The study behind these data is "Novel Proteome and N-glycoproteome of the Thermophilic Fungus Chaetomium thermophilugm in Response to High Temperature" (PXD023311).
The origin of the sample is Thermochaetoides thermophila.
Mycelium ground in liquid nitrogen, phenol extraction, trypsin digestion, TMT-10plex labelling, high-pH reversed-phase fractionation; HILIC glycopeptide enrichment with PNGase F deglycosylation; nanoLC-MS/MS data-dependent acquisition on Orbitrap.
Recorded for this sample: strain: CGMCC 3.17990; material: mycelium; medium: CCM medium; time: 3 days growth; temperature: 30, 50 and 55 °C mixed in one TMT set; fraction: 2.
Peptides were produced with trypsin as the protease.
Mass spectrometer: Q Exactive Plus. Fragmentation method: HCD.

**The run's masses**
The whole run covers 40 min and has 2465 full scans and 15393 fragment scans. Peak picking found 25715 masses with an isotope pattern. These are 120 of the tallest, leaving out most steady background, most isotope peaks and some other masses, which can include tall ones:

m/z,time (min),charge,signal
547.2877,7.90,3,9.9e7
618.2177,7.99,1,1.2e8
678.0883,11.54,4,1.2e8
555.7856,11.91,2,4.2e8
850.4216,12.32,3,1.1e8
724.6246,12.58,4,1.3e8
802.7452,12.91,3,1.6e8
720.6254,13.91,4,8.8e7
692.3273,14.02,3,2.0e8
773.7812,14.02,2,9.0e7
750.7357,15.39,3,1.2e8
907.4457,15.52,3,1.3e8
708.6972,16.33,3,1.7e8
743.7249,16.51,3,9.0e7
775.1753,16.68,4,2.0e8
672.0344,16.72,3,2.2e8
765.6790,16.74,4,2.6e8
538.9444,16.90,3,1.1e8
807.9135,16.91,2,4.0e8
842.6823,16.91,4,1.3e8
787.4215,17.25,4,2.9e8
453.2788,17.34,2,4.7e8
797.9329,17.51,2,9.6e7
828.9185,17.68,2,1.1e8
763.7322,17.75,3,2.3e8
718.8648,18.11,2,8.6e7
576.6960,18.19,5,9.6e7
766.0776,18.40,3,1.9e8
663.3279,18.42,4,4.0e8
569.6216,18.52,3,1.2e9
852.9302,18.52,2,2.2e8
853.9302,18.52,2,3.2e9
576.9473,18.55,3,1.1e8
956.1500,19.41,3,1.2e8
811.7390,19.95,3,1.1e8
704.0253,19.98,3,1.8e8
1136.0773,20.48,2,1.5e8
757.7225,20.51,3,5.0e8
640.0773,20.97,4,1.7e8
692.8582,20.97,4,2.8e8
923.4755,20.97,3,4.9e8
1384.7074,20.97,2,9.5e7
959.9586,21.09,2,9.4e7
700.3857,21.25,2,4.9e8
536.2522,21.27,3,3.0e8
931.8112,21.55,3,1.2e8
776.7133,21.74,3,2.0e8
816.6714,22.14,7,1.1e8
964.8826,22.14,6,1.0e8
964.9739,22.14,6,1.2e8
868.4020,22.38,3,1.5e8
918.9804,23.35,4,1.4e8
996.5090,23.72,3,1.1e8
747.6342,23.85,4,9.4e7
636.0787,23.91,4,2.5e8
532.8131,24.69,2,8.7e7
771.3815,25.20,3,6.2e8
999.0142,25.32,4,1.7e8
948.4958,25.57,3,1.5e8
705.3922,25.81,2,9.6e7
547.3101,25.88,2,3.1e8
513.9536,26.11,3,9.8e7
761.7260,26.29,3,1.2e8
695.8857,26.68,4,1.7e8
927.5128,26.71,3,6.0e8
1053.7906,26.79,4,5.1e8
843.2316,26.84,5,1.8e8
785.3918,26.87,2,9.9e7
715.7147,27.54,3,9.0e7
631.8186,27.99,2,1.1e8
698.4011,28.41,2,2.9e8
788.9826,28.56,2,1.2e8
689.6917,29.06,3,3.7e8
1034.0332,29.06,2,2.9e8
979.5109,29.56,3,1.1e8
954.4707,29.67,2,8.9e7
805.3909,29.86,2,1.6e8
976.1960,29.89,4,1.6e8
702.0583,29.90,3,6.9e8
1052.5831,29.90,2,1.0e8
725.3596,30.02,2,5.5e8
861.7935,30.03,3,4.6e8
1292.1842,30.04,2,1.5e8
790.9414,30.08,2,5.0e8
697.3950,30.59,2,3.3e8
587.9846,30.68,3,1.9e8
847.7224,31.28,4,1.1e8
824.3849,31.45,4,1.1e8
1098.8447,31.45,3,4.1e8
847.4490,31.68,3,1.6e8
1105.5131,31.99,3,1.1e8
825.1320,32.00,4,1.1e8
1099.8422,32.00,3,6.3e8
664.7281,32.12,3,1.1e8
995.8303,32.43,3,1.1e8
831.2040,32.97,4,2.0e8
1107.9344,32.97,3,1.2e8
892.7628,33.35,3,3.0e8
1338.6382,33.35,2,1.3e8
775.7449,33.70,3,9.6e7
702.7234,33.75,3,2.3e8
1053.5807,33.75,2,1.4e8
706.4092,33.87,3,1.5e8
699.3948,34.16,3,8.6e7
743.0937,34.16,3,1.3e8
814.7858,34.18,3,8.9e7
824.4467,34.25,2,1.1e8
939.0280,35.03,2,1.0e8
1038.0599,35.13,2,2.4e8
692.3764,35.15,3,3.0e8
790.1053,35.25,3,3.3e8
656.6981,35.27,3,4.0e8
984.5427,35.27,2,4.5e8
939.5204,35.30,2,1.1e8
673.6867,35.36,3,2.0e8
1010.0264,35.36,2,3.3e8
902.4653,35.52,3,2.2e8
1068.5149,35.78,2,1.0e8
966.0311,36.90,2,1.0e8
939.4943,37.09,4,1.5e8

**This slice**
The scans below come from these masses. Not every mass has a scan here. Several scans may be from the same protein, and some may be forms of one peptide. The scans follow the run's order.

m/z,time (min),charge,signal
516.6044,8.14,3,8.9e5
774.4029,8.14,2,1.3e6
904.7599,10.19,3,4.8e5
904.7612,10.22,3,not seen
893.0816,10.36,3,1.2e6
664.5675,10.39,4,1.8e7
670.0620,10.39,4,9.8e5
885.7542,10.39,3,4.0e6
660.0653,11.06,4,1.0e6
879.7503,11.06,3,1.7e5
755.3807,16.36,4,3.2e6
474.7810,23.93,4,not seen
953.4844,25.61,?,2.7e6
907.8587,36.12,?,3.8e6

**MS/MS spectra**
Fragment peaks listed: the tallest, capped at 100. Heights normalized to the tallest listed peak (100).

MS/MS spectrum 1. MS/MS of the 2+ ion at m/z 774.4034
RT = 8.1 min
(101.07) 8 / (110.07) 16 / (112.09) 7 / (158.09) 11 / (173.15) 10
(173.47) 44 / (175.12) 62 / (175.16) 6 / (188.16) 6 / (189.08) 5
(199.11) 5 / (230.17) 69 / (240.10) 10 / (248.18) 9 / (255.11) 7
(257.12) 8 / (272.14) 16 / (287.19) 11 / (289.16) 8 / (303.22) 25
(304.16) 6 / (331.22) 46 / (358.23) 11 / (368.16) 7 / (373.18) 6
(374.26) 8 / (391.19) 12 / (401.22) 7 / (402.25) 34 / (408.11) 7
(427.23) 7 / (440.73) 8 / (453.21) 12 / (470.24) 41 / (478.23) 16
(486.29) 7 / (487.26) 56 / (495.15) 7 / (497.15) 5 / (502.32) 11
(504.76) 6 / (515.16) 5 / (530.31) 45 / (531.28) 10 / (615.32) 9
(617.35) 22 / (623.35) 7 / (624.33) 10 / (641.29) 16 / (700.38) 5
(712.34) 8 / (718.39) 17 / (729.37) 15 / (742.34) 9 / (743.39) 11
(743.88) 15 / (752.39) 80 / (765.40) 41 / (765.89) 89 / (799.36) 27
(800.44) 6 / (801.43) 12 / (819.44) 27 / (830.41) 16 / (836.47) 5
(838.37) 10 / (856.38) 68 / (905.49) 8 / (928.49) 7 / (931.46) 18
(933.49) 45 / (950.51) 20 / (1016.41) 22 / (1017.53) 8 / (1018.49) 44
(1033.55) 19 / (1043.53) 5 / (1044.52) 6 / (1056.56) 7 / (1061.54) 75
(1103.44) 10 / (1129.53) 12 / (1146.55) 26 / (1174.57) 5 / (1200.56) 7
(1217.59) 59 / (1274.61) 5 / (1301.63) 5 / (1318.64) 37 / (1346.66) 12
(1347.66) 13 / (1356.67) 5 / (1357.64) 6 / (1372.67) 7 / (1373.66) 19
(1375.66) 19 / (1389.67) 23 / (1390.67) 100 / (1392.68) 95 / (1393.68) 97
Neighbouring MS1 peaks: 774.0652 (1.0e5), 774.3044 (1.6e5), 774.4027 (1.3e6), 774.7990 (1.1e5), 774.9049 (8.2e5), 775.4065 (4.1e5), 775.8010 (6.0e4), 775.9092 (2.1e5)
Ion assignments: 175.12 y1 +R | 289.16 y2 +N | 487.26 y4 +PT | 615.32 y5 +Q | 729.37 y6 +N | 830.41 y7 +T | 931.46 y8 +T | 1018.49 y9 +S | 1146.55 y10 +Q | 1217.59 y11 +A | 331.22 b1 +(+229.16)-T | 402.25 b2 +A | 530.31 b3 +Q | 617.35 b4 +S | 718.39 b5 +T | 819.44 b6 +T | 933.49 b7 +N | 1061.54 b8 +Q | 158.09 y1-NH3 | 272.14 y2-NH3 | 373.18 y3-NH3 | 470.24 y4-NH3 | 712.34 y6-NH3 | 1129.53 y10-NH3 | 1200.56 y11-NH3 | 700.38 b5-H2O | 801.43 b6-H2O | 1043.53 b8-H2O | 1044.52 b8-NH3 | 1356.67 b11-NH3 | 303.22 a1 | 374.26 a2 | 502.32 a3 | 905.49 a7 | 1033.55 a8 | 765.40 precursor-H2O 2+ | 765.89 precursor-NH3 2+ | 199.11 int(PT) | 101.07 imm(Q) | 112.09 imm(R-NH3) | 230.17 cleaved tag
Interpretation: (+229.16)-TAQSTTNQPTNR (prob. 0.99)
From: Putative integral membrane protein (CTHT_0004140, G0RZT7, Chaetomium thermophilum)

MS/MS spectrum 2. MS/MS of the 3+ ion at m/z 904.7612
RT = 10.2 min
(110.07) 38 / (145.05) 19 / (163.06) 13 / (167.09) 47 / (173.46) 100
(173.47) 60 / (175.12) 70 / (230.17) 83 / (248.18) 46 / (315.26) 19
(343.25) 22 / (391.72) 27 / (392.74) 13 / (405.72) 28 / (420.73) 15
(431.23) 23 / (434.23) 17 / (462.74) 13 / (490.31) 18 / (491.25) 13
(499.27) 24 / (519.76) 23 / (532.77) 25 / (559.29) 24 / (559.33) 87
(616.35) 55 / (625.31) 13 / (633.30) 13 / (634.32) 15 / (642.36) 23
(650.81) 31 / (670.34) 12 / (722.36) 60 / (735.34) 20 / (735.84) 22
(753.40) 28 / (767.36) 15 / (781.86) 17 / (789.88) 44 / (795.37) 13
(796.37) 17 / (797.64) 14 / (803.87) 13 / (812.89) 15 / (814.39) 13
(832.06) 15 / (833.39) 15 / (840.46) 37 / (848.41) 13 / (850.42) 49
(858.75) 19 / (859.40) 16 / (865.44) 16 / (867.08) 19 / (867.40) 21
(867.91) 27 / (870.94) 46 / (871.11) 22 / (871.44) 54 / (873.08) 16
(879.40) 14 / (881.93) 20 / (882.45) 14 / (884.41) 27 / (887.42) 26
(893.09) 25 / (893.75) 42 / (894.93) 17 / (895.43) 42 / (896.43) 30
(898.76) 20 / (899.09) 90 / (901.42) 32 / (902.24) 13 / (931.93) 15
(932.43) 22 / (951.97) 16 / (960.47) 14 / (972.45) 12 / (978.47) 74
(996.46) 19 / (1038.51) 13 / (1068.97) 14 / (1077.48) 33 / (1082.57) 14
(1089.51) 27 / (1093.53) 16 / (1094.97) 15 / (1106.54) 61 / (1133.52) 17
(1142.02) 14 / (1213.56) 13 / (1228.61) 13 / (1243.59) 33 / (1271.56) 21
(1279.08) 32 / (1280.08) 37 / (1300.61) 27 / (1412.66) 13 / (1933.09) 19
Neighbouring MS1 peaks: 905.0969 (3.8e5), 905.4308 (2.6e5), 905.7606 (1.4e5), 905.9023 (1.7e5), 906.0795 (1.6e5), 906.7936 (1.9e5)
Ion assignments: 175.12 y1 +R | 431.23 y3 +QQ | 559.29 y4 +Q | 722.36 y5 +Y | 850.42 y6 +Q | 978.47 y7 +Q | 1106.54 y8 +Q | 1243.59 y9 +H | 343.25 b1 +(+229.16)-I | 559.33 b3 +TD | 616.35 b4 +G | 405.72 b5 2+ +H(+57.02) | 462.74 b6 2+ +N | 519.76 b7 2+ +N | 634.32 b9 2+ +TQ | 735.34 b11 2+ +SD | 803.87 b12 2+ +H | 867.91 b13 2+ +Q | 931.93 b14 2+ +Q | 833.39 y6-NH3 | 1089.51 y8-NH3 | 625.31 b9-H2O 2+ | 795.37 b12-NH3 2+ | 1068.97 b16-NH3 2+ | 315.26 a1 | 898.76 precursor-H2O 3+ | 899.09 precursor-NH3 3+ | 110.07 imm(H) | 230.17 cleaved tag | 735.84 b11 2+ iso1 | 932.43 b14 2+ iso1
Interpretation: (+229.16)-ITDGH(+57.02)NNTQSDHQQQYQQQR (prob. 0.45); (+229.16)-ITDGHNNTQSDH(+57.02)QQQYQQQR (prob. 0.25); anything else (prob. 0.30)
These differ only in where the modification sits.
From: F-box domain-containing protein (CTHT_0006740, G0RYH8, Chaetomium thermophilum), if the peptide is right

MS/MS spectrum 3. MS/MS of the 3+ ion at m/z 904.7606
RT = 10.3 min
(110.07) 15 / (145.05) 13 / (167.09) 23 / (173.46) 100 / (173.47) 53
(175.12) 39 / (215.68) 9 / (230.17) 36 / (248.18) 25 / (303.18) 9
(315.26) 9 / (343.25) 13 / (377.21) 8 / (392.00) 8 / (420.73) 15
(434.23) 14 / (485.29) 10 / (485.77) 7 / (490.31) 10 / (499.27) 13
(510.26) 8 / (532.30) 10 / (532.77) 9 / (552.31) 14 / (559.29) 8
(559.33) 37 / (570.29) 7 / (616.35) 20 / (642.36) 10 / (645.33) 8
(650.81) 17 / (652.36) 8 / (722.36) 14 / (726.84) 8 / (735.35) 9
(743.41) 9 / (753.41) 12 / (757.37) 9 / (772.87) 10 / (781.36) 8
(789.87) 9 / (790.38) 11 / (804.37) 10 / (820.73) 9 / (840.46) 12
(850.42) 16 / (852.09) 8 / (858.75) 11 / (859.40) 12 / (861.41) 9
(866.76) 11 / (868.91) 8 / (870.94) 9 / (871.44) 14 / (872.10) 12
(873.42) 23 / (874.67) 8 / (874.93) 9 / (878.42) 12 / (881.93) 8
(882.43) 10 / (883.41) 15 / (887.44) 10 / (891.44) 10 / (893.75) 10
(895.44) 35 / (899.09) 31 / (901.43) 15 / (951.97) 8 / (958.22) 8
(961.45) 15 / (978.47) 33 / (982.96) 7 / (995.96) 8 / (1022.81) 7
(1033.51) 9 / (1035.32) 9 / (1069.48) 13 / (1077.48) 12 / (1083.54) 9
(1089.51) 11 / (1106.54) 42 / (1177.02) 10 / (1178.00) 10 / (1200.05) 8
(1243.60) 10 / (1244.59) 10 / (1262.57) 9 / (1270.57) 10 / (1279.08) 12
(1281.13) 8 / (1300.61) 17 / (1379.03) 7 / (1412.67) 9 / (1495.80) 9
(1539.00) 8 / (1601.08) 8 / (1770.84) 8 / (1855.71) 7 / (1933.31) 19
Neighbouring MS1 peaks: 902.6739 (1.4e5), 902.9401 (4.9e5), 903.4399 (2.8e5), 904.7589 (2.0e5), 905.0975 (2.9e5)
Ion assignments: 175.12 y1 +R | 303.18 y2 +Q | 559.29 y4 +QQ | 722.36 y5 +Y | 850.42 y6 +Q | 978.47 y7 +Q | 1106.54 y8 +Q | 1300.61 y9 +H(+57.02) | 650.81 y9 2+ | 343.25 b1 +(+229.16)-I | 559.33 b3 +TD | 616.35 b4 +G | 753.41 b5 +H | 377.21 b5 2+ | 434.23 b6 2+ +N | 1412.67 b11 | 995.96 b15 2+ | 1077.48 b16 2+ +Y | 961.45 y7-NH3 | 1089.51 y8-NH3 | 1177.02 y19-NH3 2+ | 532.77 b8-H2O 2+ | 859.40 b13-NH3 2+ | 315.26 a1 | 899.09 precursor-NH3 3+ | 110.07 imm(H) | 230.17 cleaved tag
Interpretation: (+229.16)-ITDGHNNTQSDH(+57.02)QQQYQQQR (prob. 0.75); anything else (prob. 0.25)
From: F-box domain-containing protein (CTHT_0006740, G0RYH8, Chaetomium thermophilum), if the peptide is right

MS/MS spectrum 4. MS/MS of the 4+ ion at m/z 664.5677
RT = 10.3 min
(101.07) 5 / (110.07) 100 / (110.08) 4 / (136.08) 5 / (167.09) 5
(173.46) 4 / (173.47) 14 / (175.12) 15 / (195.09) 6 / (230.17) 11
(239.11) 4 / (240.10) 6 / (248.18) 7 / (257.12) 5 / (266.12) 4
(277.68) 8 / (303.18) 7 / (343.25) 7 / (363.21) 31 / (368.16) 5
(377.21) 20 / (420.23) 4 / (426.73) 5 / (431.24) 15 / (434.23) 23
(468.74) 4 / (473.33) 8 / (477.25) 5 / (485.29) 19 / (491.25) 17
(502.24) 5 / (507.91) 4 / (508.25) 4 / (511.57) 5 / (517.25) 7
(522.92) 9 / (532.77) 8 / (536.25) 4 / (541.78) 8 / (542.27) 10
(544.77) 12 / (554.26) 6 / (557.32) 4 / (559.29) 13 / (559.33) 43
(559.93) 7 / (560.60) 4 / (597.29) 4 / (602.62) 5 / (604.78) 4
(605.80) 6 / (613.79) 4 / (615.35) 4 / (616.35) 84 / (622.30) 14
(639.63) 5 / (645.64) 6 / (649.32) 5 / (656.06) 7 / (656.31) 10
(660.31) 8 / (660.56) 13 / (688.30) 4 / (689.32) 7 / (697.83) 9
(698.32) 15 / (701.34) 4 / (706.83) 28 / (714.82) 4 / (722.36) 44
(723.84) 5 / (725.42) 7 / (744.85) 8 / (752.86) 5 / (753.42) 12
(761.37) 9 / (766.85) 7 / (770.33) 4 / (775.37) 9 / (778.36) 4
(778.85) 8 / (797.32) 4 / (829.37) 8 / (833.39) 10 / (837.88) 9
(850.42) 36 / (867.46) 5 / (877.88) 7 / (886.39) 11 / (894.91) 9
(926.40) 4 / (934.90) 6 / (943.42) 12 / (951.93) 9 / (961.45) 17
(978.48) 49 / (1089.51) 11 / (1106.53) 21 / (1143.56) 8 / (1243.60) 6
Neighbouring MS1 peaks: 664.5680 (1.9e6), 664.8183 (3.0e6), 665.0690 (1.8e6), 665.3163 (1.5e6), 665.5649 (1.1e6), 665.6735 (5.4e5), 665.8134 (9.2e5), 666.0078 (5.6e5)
Ion assignments: 175.12 y1 +R | 303.18 y2 +Q | 431.24 y3 +Q | 559.29 y4 +Q | 722.36 y5 +Y | 850.42 y6 +Q | 978.48 y7 +Q | 1106.53 y8 +Q | 1243.60 y9 +H | 622.30 y9 2+ | 837.88 y13 2+ | 894.91 y14 2+ +N | 951.93 y15 2+ +N | 343.25 b1 +(+229.16)-I | 559.33 b3 +TD | 616.35 b4 +G | 753.42 b5 +H | 377.21 b5 2+ | 867.46 b6 +N | 434.23 b6 2+ | 491.25 b7 2+ +N | 541.78 b8 2+ +T | 605.80 b9 2+ +Q | 649.32 b10 2+ +S | 706.83 b11 2+ +D | 775.37 b12 2+ +H | 517.25 b12 3+ | 559.93 b13 3+ +Q | 602.62 b14 3+ +Q | 542.27 y4-NH3 | 833.39 y6-NH3 | 961.45 y7-NH3 | 1089.51 y8-NH3 | 613.79 y9-NH3 2+ | 714.82 y11-NH3 2+ | 778.36 y12-H2O 2+ | 778.85 y12-NH3 2+ | 829.37 y13-NH3 2+ | 886.39 y14-NH3 2+ | 943.42 y15-NH3 2+ | 532.77 b8-H2O 2+ | 697.83 b11-H2O 2+ | 698.32 b11-NH3 2+ | 766.85 b12-NH3 2+ | 725.42 a5 | 660.31 precursor-NH3 4+ | 167.09 int(GH-CO) | 195.09 int(GH) | 257.12 int(QQ) | 266.12 int(HQ) | 101.07 imm(Q) | 110.07 imm(H) | 136.08 imm(Y) | 230.17 cleaved tag | 660.56 precursor-NH3 4+ iso1
Interpretation: (+229.16)-ITDGHNNTQSDHQQQYQQQR (prob. 0.99)
From: F-box domain-containing protein (CTHT_0006740, G0RYH8, Chaetomium thermophilum)

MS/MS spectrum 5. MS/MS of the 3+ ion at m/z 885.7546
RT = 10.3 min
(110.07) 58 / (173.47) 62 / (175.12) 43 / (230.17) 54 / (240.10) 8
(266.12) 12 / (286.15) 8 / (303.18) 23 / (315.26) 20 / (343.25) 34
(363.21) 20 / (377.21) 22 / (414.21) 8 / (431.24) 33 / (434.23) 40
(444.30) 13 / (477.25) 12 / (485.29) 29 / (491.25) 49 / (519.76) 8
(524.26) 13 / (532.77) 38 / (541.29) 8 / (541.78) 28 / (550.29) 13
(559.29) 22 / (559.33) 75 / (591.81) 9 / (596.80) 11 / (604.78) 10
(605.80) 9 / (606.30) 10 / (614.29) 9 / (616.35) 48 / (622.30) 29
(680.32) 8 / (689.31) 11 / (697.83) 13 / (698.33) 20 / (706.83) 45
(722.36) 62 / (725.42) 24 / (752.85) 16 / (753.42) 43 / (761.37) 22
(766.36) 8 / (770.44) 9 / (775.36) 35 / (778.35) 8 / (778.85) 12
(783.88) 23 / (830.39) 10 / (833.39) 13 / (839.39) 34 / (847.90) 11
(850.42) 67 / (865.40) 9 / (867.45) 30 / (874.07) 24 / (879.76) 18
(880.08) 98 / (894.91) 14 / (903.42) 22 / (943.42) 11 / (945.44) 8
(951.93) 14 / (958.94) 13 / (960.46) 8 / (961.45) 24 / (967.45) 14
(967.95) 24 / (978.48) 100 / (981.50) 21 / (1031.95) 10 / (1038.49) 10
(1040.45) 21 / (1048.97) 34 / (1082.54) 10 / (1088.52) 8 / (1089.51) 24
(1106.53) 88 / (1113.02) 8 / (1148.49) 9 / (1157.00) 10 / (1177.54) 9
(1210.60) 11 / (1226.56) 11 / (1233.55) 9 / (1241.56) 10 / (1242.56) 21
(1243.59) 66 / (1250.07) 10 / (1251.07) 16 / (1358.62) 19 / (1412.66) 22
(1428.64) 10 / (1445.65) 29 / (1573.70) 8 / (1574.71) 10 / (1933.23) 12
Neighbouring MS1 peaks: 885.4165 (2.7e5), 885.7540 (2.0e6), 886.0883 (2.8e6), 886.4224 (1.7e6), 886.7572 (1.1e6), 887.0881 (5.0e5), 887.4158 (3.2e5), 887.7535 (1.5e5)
The same neutral mass as scan 4, at another charge and at about the same time. Shared peaks include scan 4's y5, y6, y7, y8, y9, y9 2+, y14 2+ and y15 2+.
Ion assignments: 175.12 y1 +R | 303.18 y2 +Q | 431.24 y3 +Q | 559.29 y4 +Q | 722.36 y5 +Y | 850.42 y6 +Q | 978.48 y7 +Q | 1106.53 y8 +Q | 1243.59 y9 +H | 622.30 y9 2+ | 1358.62 y10 +D | 1445.65 y11 +S | 1573.70 y12 +Q | 894.91 y14 2+ +NT | 951.93 y15 2+ +N | 1157.00 y19 2+ | 343.25 b1 +(+229.16)-I | 444.30 b2 +T | 559.33 b3 +D | 616.35 b4 +G | 753.42 b5 +H | 377.21 b5 2+ | 867.45 b6 +N | 434.23 b6 2+ | 981.50 b7 +N | 491.25 b7 2+ | 1082.54 b8 +T | 541.78 b8 2+ | 1210.60 b9 +Q | 605.80 b9 2+ | 1412.66 b11 +SD | 706.83 b11 2+ | 775.36 b12 2+ +H | 839.39 b13 2+ +Q | 903.42 b14 2+ +Q | 967.45 b15 2+ +Q | 1113.02 b17 2+ +YQ | 286.15 y2-NH3 | 414.21 y3-NH3 | 541.29 y4-H2O | 833.39 y6-NH3 | 961.45 y7-NH3 | 1089.51 y8-NH3 | 1226.56 y9-NH3 | 1428.64 y11-NH3 | 778.35 y12-H2O 2+ | 778.85 y12-NH3 2+ | 943.42 y15-NH3 2+ | 1148.49 y19-NH3 2+ | 532.77 b8-H2O 2+ | 596.80 b9-H2O 2+ | 697.83 b11-H2O 2+ | 766.36 b12-H2O 2+ | 830.39 b13-H2O 2+ | 958.94 b15-NH3 2+ | 315.26 a1 | 725.42 a5 | 879.76 precursor-H2O 3+ | 880.08 precursor-NH3 3+ | 266.12 int(HQ) | 110.07 imm(H) | 230.17 cleaved tag | 606.30 b9 2+ iso1 | 698.33 b11-H2O 2+ iso1 | 967.95 b15 2+ iso1 | 1574.71 y12 iso1
Interpretation: (+229.16)-ITDGHNNTQSDHQQQYQQQR (prob. 0.99)
From: F-box domain-containing protein (CTHT_0006740, G0RYH8, Chaetomium thermophilum)

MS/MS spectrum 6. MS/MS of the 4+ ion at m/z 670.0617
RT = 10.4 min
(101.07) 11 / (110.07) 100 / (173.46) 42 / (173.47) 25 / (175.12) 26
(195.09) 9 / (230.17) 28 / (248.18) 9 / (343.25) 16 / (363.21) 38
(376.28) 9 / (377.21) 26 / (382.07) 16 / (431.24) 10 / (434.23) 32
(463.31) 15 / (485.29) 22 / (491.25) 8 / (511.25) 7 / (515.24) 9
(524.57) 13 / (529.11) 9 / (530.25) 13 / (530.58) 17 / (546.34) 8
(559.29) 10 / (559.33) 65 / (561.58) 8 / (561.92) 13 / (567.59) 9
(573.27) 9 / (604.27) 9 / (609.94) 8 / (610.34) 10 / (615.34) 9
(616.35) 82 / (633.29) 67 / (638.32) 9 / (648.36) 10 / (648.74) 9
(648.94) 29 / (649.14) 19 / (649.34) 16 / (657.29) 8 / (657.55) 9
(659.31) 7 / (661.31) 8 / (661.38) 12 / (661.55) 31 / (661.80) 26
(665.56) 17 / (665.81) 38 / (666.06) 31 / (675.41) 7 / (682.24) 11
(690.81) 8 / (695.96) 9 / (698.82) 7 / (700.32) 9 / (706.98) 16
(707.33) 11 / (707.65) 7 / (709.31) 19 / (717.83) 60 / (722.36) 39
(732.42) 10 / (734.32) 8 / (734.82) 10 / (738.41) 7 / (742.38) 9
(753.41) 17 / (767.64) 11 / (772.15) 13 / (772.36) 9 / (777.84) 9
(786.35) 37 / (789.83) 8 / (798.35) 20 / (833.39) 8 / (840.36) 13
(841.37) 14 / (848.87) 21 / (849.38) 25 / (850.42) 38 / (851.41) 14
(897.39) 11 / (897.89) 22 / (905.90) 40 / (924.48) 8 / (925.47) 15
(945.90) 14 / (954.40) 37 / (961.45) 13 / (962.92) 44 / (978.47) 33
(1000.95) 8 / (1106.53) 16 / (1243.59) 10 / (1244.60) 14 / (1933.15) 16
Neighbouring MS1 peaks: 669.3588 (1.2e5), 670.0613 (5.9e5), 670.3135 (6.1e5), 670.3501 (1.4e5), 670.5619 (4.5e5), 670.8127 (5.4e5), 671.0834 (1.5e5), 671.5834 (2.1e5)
Against scan 5, this peptide measures about 21.98 Da heavier. The peaks in common include that scan's y1, y3, y4, y5, y6, y7, y8 and y9. Shifted by that mass, divided by the ion's charge: scan 5's b11 2+ to 717.83, b12 2+ to 786.35, y14 2+ to 905.90, y15 2+ to 962.92.
Ion assignments: 175.12 y1 +R | 431.24 y3 +QQ | 559.29 y4 +Q | 722.36 y5 +Y | 850.42 y6 +Q | 978.47 y7 +Q | 1106.53 y8 +Q | 1243.59 y9 +H | 690.81 y10 2+ +D(+21.98) | 734.32 y11 2+ +S | 798.35 y12 2+ +Q | 848.87 y13 2+ +T | 905.90 y14 2+ +N | 604.27 y14 3+ | 962.92 y15 2+ +N | 343.25 b1 +(+229.16)-I | 559.33 b3 +TD | 616.35 b4 +G | 753.41 b5 +H | 377.21 b5 2+ | 434.23 b6 2+ +N | 491.25 b7 2+ +N | 717.83 b11 2+ | 786.35 b12 2+ +H | 524.57 b12 3+ | 609.94 b14 3+ +QQ | 706.98 b16 3+ +QY | 833.39 y6-NH3 | 961.45 y7-NH3 | 789.83 y12-NH3 2+ | 840.36 y13-NH3 2+ | 897.39 y14-NH3 2+ | 954.40 y15-NH3 2+ | 709.31 b11-NH3 2+ | 777.84 b12-NH3 2+ | 841.37 b13-H2O 2+ | 665.56 precursor-H2O 4+ | 665.81 precursor-NH3 4+ | 195.09 int(GH) | 101.07 imm(Q) | 110.07 imm(H) | 230.17 cleaved tag | 666.06 precursor-NH3 4+ iso1 | 734.82 y11 2+ iso1 | 849.38 y13 2+ iso1 | 897.89 y14-NH3 2+ iso1 | 1244.60 y9 iso1
Interpretation: (+229.16)-ITDGHNNTQSDHQQQYQQQR with a sodium ion in place of a proton (+21.982 Da) (unlocalised) (prob. 0.90)
From: F-box domain-containing protein (CTHT_0006740, G0RYH8, Chaetomium thermophilum)

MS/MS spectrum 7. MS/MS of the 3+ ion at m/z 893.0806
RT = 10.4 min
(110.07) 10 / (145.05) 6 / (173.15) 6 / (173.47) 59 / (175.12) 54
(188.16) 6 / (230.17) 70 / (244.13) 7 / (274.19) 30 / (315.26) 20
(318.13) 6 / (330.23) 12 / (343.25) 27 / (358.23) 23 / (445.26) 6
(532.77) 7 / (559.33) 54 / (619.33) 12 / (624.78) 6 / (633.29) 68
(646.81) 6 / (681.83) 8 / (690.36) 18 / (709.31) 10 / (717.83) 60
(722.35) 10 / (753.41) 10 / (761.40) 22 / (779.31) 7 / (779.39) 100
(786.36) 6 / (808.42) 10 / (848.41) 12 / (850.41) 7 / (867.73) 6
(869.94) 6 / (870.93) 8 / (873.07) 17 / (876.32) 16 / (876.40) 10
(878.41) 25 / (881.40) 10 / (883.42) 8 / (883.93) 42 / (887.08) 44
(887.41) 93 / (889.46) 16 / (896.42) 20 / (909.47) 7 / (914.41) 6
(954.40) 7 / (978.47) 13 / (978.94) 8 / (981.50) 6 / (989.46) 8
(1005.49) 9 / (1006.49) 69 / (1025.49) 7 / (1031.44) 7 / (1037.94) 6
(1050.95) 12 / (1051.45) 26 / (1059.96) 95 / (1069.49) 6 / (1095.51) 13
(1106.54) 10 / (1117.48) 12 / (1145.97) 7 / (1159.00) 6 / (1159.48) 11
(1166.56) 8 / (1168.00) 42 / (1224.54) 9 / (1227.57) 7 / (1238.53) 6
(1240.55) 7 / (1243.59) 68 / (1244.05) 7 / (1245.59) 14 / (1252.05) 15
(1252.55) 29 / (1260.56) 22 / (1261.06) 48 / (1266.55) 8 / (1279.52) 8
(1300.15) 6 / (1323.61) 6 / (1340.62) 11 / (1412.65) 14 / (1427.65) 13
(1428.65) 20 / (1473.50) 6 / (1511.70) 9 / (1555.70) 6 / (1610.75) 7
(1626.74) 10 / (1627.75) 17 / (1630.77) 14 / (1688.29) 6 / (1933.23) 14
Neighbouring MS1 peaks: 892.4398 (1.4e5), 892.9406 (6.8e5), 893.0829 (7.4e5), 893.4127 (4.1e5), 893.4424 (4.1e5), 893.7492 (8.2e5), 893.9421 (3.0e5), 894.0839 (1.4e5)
The same neutral mass as scan 6, in a different charge state and at about the same time. Shared peaks include scan 6's b11 2+, b12 2+, y1, y5, y6, y7, y8 and y9.
Ion assignments: 175.12 y1 +R | 722.35 y5 | 850.41 y6 +Q | 978.47 y7 +Q | 1106.54 y8 +Q | 1243.59 y9 +H | 1031.44 y16 2+ | 1117.48 y18 2+ +DG | 1168.00 y19 2+ +T | 343.25 b1 +(+229.16)-I | 559.33 b3 +TD | 753.41 b5 +GH | 981.50 b7 +NN | 717.83 b11 2+ | 786.36 b12 2+ +H | 914.41 b14 2+ +QQ | 1059.96 b16 2+ +QY | 1252.05 b19 2+ +QQQ | 954.40 y15-NH3 2+ | 1159.00 y19-H2O 2+ | 1159.48 y19-NH3 2+ | 532.77 b8-H2O 2+ | 709.31 b11-NH3 2+ | 1050.95 b16-H2O 2+ | 1051.45 b16-NH3 2+ | 315.26 a1 | 887.08 precursor-H2O 3+ | 887.41 precursor-NH3 3+ | 110.07 imm(H) | 230.17 cleaved tag | 1252.55 b19 2+ iso1
Interpretation: (+229.16)-ITDGHNNTQSDHQQQYQQQR plus a sodium ion in place of a proton (+21.982 Da), site not determined (prob. 0.90)
From: F-box domain-containing protein (CTHT_0006740, G0RYH8, Chaetomium thermophilum)

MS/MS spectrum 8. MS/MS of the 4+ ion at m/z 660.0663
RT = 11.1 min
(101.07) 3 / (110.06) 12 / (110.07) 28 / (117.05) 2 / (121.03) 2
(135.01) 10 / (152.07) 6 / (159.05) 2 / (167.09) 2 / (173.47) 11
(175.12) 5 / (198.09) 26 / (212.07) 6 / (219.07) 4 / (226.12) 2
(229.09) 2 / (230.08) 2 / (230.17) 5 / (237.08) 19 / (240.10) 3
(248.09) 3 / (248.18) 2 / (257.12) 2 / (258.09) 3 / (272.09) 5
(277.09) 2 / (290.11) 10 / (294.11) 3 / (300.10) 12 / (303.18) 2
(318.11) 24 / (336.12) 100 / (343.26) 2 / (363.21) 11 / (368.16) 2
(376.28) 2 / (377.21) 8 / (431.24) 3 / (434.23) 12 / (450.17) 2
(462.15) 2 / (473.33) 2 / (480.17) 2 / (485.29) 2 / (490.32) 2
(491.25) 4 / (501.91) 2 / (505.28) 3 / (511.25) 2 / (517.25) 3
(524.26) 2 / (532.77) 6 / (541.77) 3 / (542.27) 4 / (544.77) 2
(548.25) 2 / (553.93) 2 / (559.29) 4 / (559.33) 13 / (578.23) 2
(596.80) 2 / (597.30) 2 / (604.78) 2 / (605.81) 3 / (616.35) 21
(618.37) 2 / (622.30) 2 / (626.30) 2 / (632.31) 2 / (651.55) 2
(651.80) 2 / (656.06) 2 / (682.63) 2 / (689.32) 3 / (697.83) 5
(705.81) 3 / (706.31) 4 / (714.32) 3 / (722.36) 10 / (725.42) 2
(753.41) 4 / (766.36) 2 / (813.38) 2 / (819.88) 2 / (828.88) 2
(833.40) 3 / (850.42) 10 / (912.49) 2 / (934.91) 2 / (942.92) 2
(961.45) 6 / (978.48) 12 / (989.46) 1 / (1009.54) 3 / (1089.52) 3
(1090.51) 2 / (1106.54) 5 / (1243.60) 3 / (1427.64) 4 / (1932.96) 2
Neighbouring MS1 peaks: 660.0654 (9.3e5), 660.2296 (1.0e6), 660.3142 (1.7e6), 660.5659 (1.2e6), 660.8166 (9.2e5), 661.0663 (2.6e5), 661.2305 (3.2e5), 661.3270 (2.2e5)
Compared with scan 4, this peptide measures about 18.01 Da lighter. The peaks in common include scan 4's y3, y4, y5, y6, y7, y8, y9 and y9 2+. Moved by the same mass, divided by the ion's charge: scan 4's b11 2+ to 697.83, b12 2+ to 766.36, b12 3+ to 511.25, b13 3+ to 553.93, y13 2+ to 828.88.
Ion assignments: 175.12 y1 +R | 303.18 y2 +Q | 431.24 y3 +Q | 559.29 y4 +Q | 722.36 y5 +Y | 850.42 y6 +Q | 978.48 y7 +Q | 1106.54 y8 +Q | 1243.60 y9 +H | 622.30 y9 2+ | 1427.64 y11 +S(-18.01)D | 714.32 y11 2+ | 828.88 y13 2+ +TQ | 942.92 y15 2+ +NN | 343.26 b1 +(+229.16)-I | 559.33 b3 +TD | 616.35 b4 +G | 753.41 b5 +H | 377.21 b5 2+ | 434.23 b6 2+ +N | 491.25 b7 2+ +N | 541.77 b8 2+ +T | 605.81 b9 2+ +Q | 697.83 b11 2+ +S(-18.01)D | 766.36 b12 2+ +H | 511.25 b12 3+ | 553.93 b13 3+ +Q | 542.27 y4-NH3 | 833.40 y6-NH3 | 961.45 y7-NH3 | 1089.52 y8-NH3 | 705.81 y11-NH3 2+ | 819.88 y13-H2O 2+ | 532.77 b8-H2O 2+ | 596.80 b9-H2O 2+ | 597.30 b9-NH3 2+ | 689.32 b11-NH3 2+ | 725.42 a5 | 450.17 int(QS(-18.01)DH) | 548.25 int(QQQY) | 101.07 imm(Q) | 110.07 imm(H) | 230.17 cleaved tag | 706.31 y11-NH3 2+ iso1
Interpretation: (+229.16)-ITDGHNNTQS(-18.01)DHQQQYQQQR (prob. 0.85); anything else (prob. 0.15)
From: F-box domain-containing protein (CTHT_0006740, G0RYH8, Chaetomium thermophilum)

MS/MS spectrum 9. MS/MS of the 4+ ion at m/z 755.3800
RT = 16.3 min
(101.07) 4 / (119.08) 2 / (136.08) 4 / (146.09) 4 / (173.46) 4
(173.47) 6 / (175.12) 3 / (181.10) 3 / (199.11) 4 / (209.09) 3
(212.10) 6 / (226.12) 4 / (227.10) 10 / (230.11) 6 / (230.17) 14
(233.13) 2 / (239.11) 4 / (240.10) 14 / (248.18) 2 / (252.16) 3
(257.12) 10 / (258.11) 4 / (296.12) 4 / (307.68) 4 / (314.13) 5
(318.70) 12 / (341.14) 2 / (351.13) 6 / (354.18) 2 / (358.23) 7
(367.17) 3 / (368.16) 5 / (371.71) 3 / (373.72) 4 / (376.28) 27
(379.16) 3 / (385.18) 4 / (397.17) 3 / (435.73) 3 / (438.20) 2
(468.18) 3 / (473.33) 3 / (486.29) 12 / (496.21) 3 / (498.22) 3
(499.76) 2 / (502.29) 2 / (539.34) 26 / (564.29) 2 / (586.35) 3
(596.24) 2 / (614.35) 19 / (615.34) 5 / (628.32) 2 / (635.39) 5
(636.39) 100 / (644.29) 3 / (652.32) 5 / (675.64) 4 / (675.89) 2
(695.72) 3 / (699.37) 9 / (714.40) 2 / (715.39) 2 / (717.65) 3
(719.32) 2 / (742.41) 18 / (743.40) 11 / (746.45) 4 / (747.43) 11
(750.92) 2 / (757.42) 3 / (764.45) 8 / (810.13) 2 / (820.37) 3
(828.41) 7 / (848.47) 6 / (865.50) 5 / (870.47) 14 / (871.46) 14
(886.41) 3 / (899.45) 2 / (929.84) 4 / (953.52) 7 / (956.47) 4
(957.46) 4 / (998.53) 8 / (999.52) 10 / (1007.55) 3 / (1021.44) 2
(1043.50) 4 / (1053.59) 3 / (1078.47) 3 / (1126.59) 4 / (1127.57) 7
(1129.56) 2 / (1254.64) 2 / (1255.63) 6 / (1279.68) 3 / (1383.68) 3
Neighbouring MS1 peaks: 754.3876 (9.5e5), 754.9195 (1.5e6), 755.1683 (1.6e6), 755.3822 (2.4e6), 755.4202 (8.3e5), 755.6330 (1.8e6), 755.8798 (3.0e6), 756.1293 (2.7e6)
Ion assignments: 376.28 y1 +K(+229.16) | 539.34 y2 +Y | 636.39 y3 +P | 318.70 y3 2+ | 764.45 y4 +Q | 865.50 y5 +T | 1279.68 y9 | 358.23 b1 +(+229.16)-Q | 486.29 b2 +Q | 614.35 b3 +Q | 742.41 b4 +Q | 870.47 b5 +Q | 998.53 b6 +Q | 1127.57 b7 +Q(+0.98) | 1255.63 b8 +Q | 1383.68 b9 +Q | 747.43 y4-NH3 | 848.47 y5-NH3 | 586.35 a3 | 199.11 int(PE-CO) | 209.09 int(PE-H2O) | 212.10 int(NP) | 226.12 int(QP) | 227.10 int(PE) | 230.11 int(TQ) | 257.12 int(QQ) | 258.11 int(QQ(+0.98)) | 296.12 int(PES-H2O) | 314.13 int(PES) | 341.14 int(NPE) | 385.18 int(QQQ) | 644.29 int(PESTTQ) | 101.07 imm(Q) | 136.08 imm(Y) | 230.17 cleaved tag
Interpretation: (+229.16)-QQQQQQQ(+0.98)QQQNNPESTTQPYK(+229.16) (prob. 0.80); (+229.16)-QQQQQQQQ(+0.98)QQNNPESTTQPYK(+229.16) (prob. 0.10); (+229.16)-QQQQQQ(+0.98)QQQQNNPESTTQPYK(+229.16) (prob. 0.05)
These differ only in where the modification sits.
From: F-box domain-containing protein (CTHT_0006740, G0RYH8, Chaetomium thermophilum)

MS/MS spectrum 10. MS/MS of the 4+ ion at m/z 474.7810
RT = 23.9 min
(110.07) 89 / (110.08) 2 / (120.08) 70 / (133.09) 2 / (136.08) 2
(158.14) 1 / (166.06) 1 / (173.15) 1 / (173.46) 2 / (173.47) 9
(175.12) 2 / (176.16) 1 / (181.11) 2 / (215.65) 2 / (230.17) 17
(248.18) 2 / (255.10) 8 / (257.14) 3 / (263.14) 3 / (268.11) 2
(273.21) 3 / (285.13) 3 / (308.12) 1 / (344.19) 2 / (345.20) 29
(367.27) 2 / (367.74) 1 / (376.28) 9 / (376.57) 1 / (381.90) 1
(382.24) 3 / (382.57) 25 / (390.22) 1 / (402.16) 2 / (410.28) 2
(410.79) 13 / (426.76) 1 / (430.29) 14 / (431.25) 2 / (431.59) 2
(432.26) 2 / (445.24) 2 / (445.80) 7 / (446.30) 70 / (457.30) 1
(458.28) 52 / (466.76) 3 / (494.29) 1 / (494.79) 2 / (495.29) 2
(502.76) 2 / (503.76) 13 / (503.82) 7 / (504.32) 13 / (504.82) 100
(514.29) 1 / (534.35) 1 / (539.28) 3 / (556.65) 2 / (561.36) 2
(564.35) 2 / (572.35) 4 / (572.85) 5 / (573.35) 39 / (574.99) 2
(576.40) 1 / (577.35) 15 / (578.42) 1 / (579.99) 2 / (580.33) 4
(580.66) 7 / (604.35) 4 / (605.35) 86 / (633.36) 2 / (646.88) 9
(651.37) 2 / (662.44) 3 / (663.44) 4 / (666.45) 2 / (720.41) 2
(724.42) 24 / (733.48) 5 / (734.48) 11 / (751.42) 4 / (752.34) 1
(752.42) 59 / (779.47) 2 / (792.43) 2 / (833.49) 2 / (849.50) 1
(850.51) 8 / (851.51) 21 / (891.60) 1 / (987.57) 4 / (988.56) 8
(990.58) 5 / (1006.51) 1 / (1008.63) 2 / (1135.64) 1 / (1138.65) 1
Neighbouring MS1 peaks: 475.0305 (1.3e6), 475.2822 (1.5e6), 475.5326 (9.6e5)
Ion assignments: 376.28 y1 +K(+229.16) | 367.27 y2 2+ +K(+229.16) | 410.79 y3 2+ +S | 891.60 y4 +A | 446.30 y4 2+ | 503.82 y5 2+ +N(+0.98) | 572.35 y6 2+ +H | 381.90 y6 3+ | 345.20 b1 +(+229.16)-D | 458.28 b2 +I | 605.35 b3 +F | 752.42 b4 +F | 445.24 b5 2+ +H | 502.76 b6 2+ +N(+0.98) | 751.42 b9-H2O 2+ | 430.29 a2 | 577.35 a3 | 724.42 a4 | 257.14 int(FH-CO) | 285.13 int(FH) | 110.07 imm(H) | 120.08 imm(F) | 230.17 cleaved tag | 382.24 y6 3+ iso1 | 504.32 y5 2+ iso1 | 572.85 y6 2+ iso1
Interpretation: (+229.16)-DIFFHN(+0.98)ASK(+229.16)K(+229.16) as its M+1 isotope (prob. 0.90)
From: Carboxylic ester hydrolase (CTHT_0020750, G0S3E7, Chaetomium thermophilum)

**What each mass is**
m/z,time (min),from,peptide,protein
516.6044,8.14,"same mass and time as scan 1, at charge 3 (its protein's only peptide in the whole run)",(+229.16)-TAQSTTNQPTNR,Putative integral membrane protein (G0RZT7) (rests on one peptide)
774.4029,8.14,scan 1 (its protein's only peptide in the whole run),(+229.16)-TAQSTTNQPTNR,Putative integral membrane protein (G0RZT7) (rests on one peptide)
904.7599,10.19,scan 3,(+229.16)-ITDGHNNTQSDH(+57.02)QQQYQQQR (uncertain),"F-box domain-containing protein (G0RYH8), if the peptide is right"
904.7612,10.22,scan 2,(+229.16)-ITDGH(+57.02)NNTQSDHQQQYQQQR (only a guess),"F-box domain-containing protein (G0RYH8), if the peptide is right"
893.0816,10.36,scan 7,"(+229.16)-ITDGHNNTQSDHQQQYQQQR and a sodium ion in place of a proton (+21.982 Da), position not fixed by the fragments",F-box domain-containing protein (G0RYH8)
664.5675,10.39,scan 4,(+229.16)-ITDGHNNTQSDHQQQYQQQR,F-box domain-containing protein (G0RYH8)
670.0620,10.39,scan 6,(+229.16)-ITDGHNNTQSDHQQQYQQQR with a sodium ion in place of a proton (+21.982 Da); the site is not settled,F-box domain-containing protein (G0RYH8)
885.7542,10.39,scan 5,(+229.16)-ITDGHNNTQSDHQQQYQQQR,F-box domain-containing protein (G0RYH8)
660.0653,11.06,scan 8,(+229.16)-ITDGHNNTQS(-18.01)DHQQQYQQQR,F-box domain-containing protein (G0RYH8)
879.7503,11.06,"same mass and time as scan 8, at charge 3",(+229.16)-ITDGHNNTQS(-18.01)DHQQQYQQQR,F-box domain-containing protein (G0RYH8)
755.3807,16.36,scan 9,(+229.16)-QQQQQQQ(+0.98)QQQNNPESTTQPYK(+229.16) (site uncertain),F-box domain-containing protein (G0RYH8)
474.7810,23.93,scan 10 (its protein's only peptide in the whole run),(+229.16)-DIFFHN(+0.98)ASK(+229.16)K(+229.16) as its M+1 isotope,Carboxylic ester hydrolase (G0S3E7) (rests on one peptide)
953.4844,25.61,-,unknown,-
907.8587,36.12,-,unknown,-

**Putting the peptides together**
- Scans 4, 5, 6, 7, 8 and 9: 2 peptides of F-box domain-containing protein (CTHT_0006740, G0RYH8, Chaetomium thermophilum). These scans cover residues 88-128 of its 687 residues. Scans 2 and 3 may belong here too.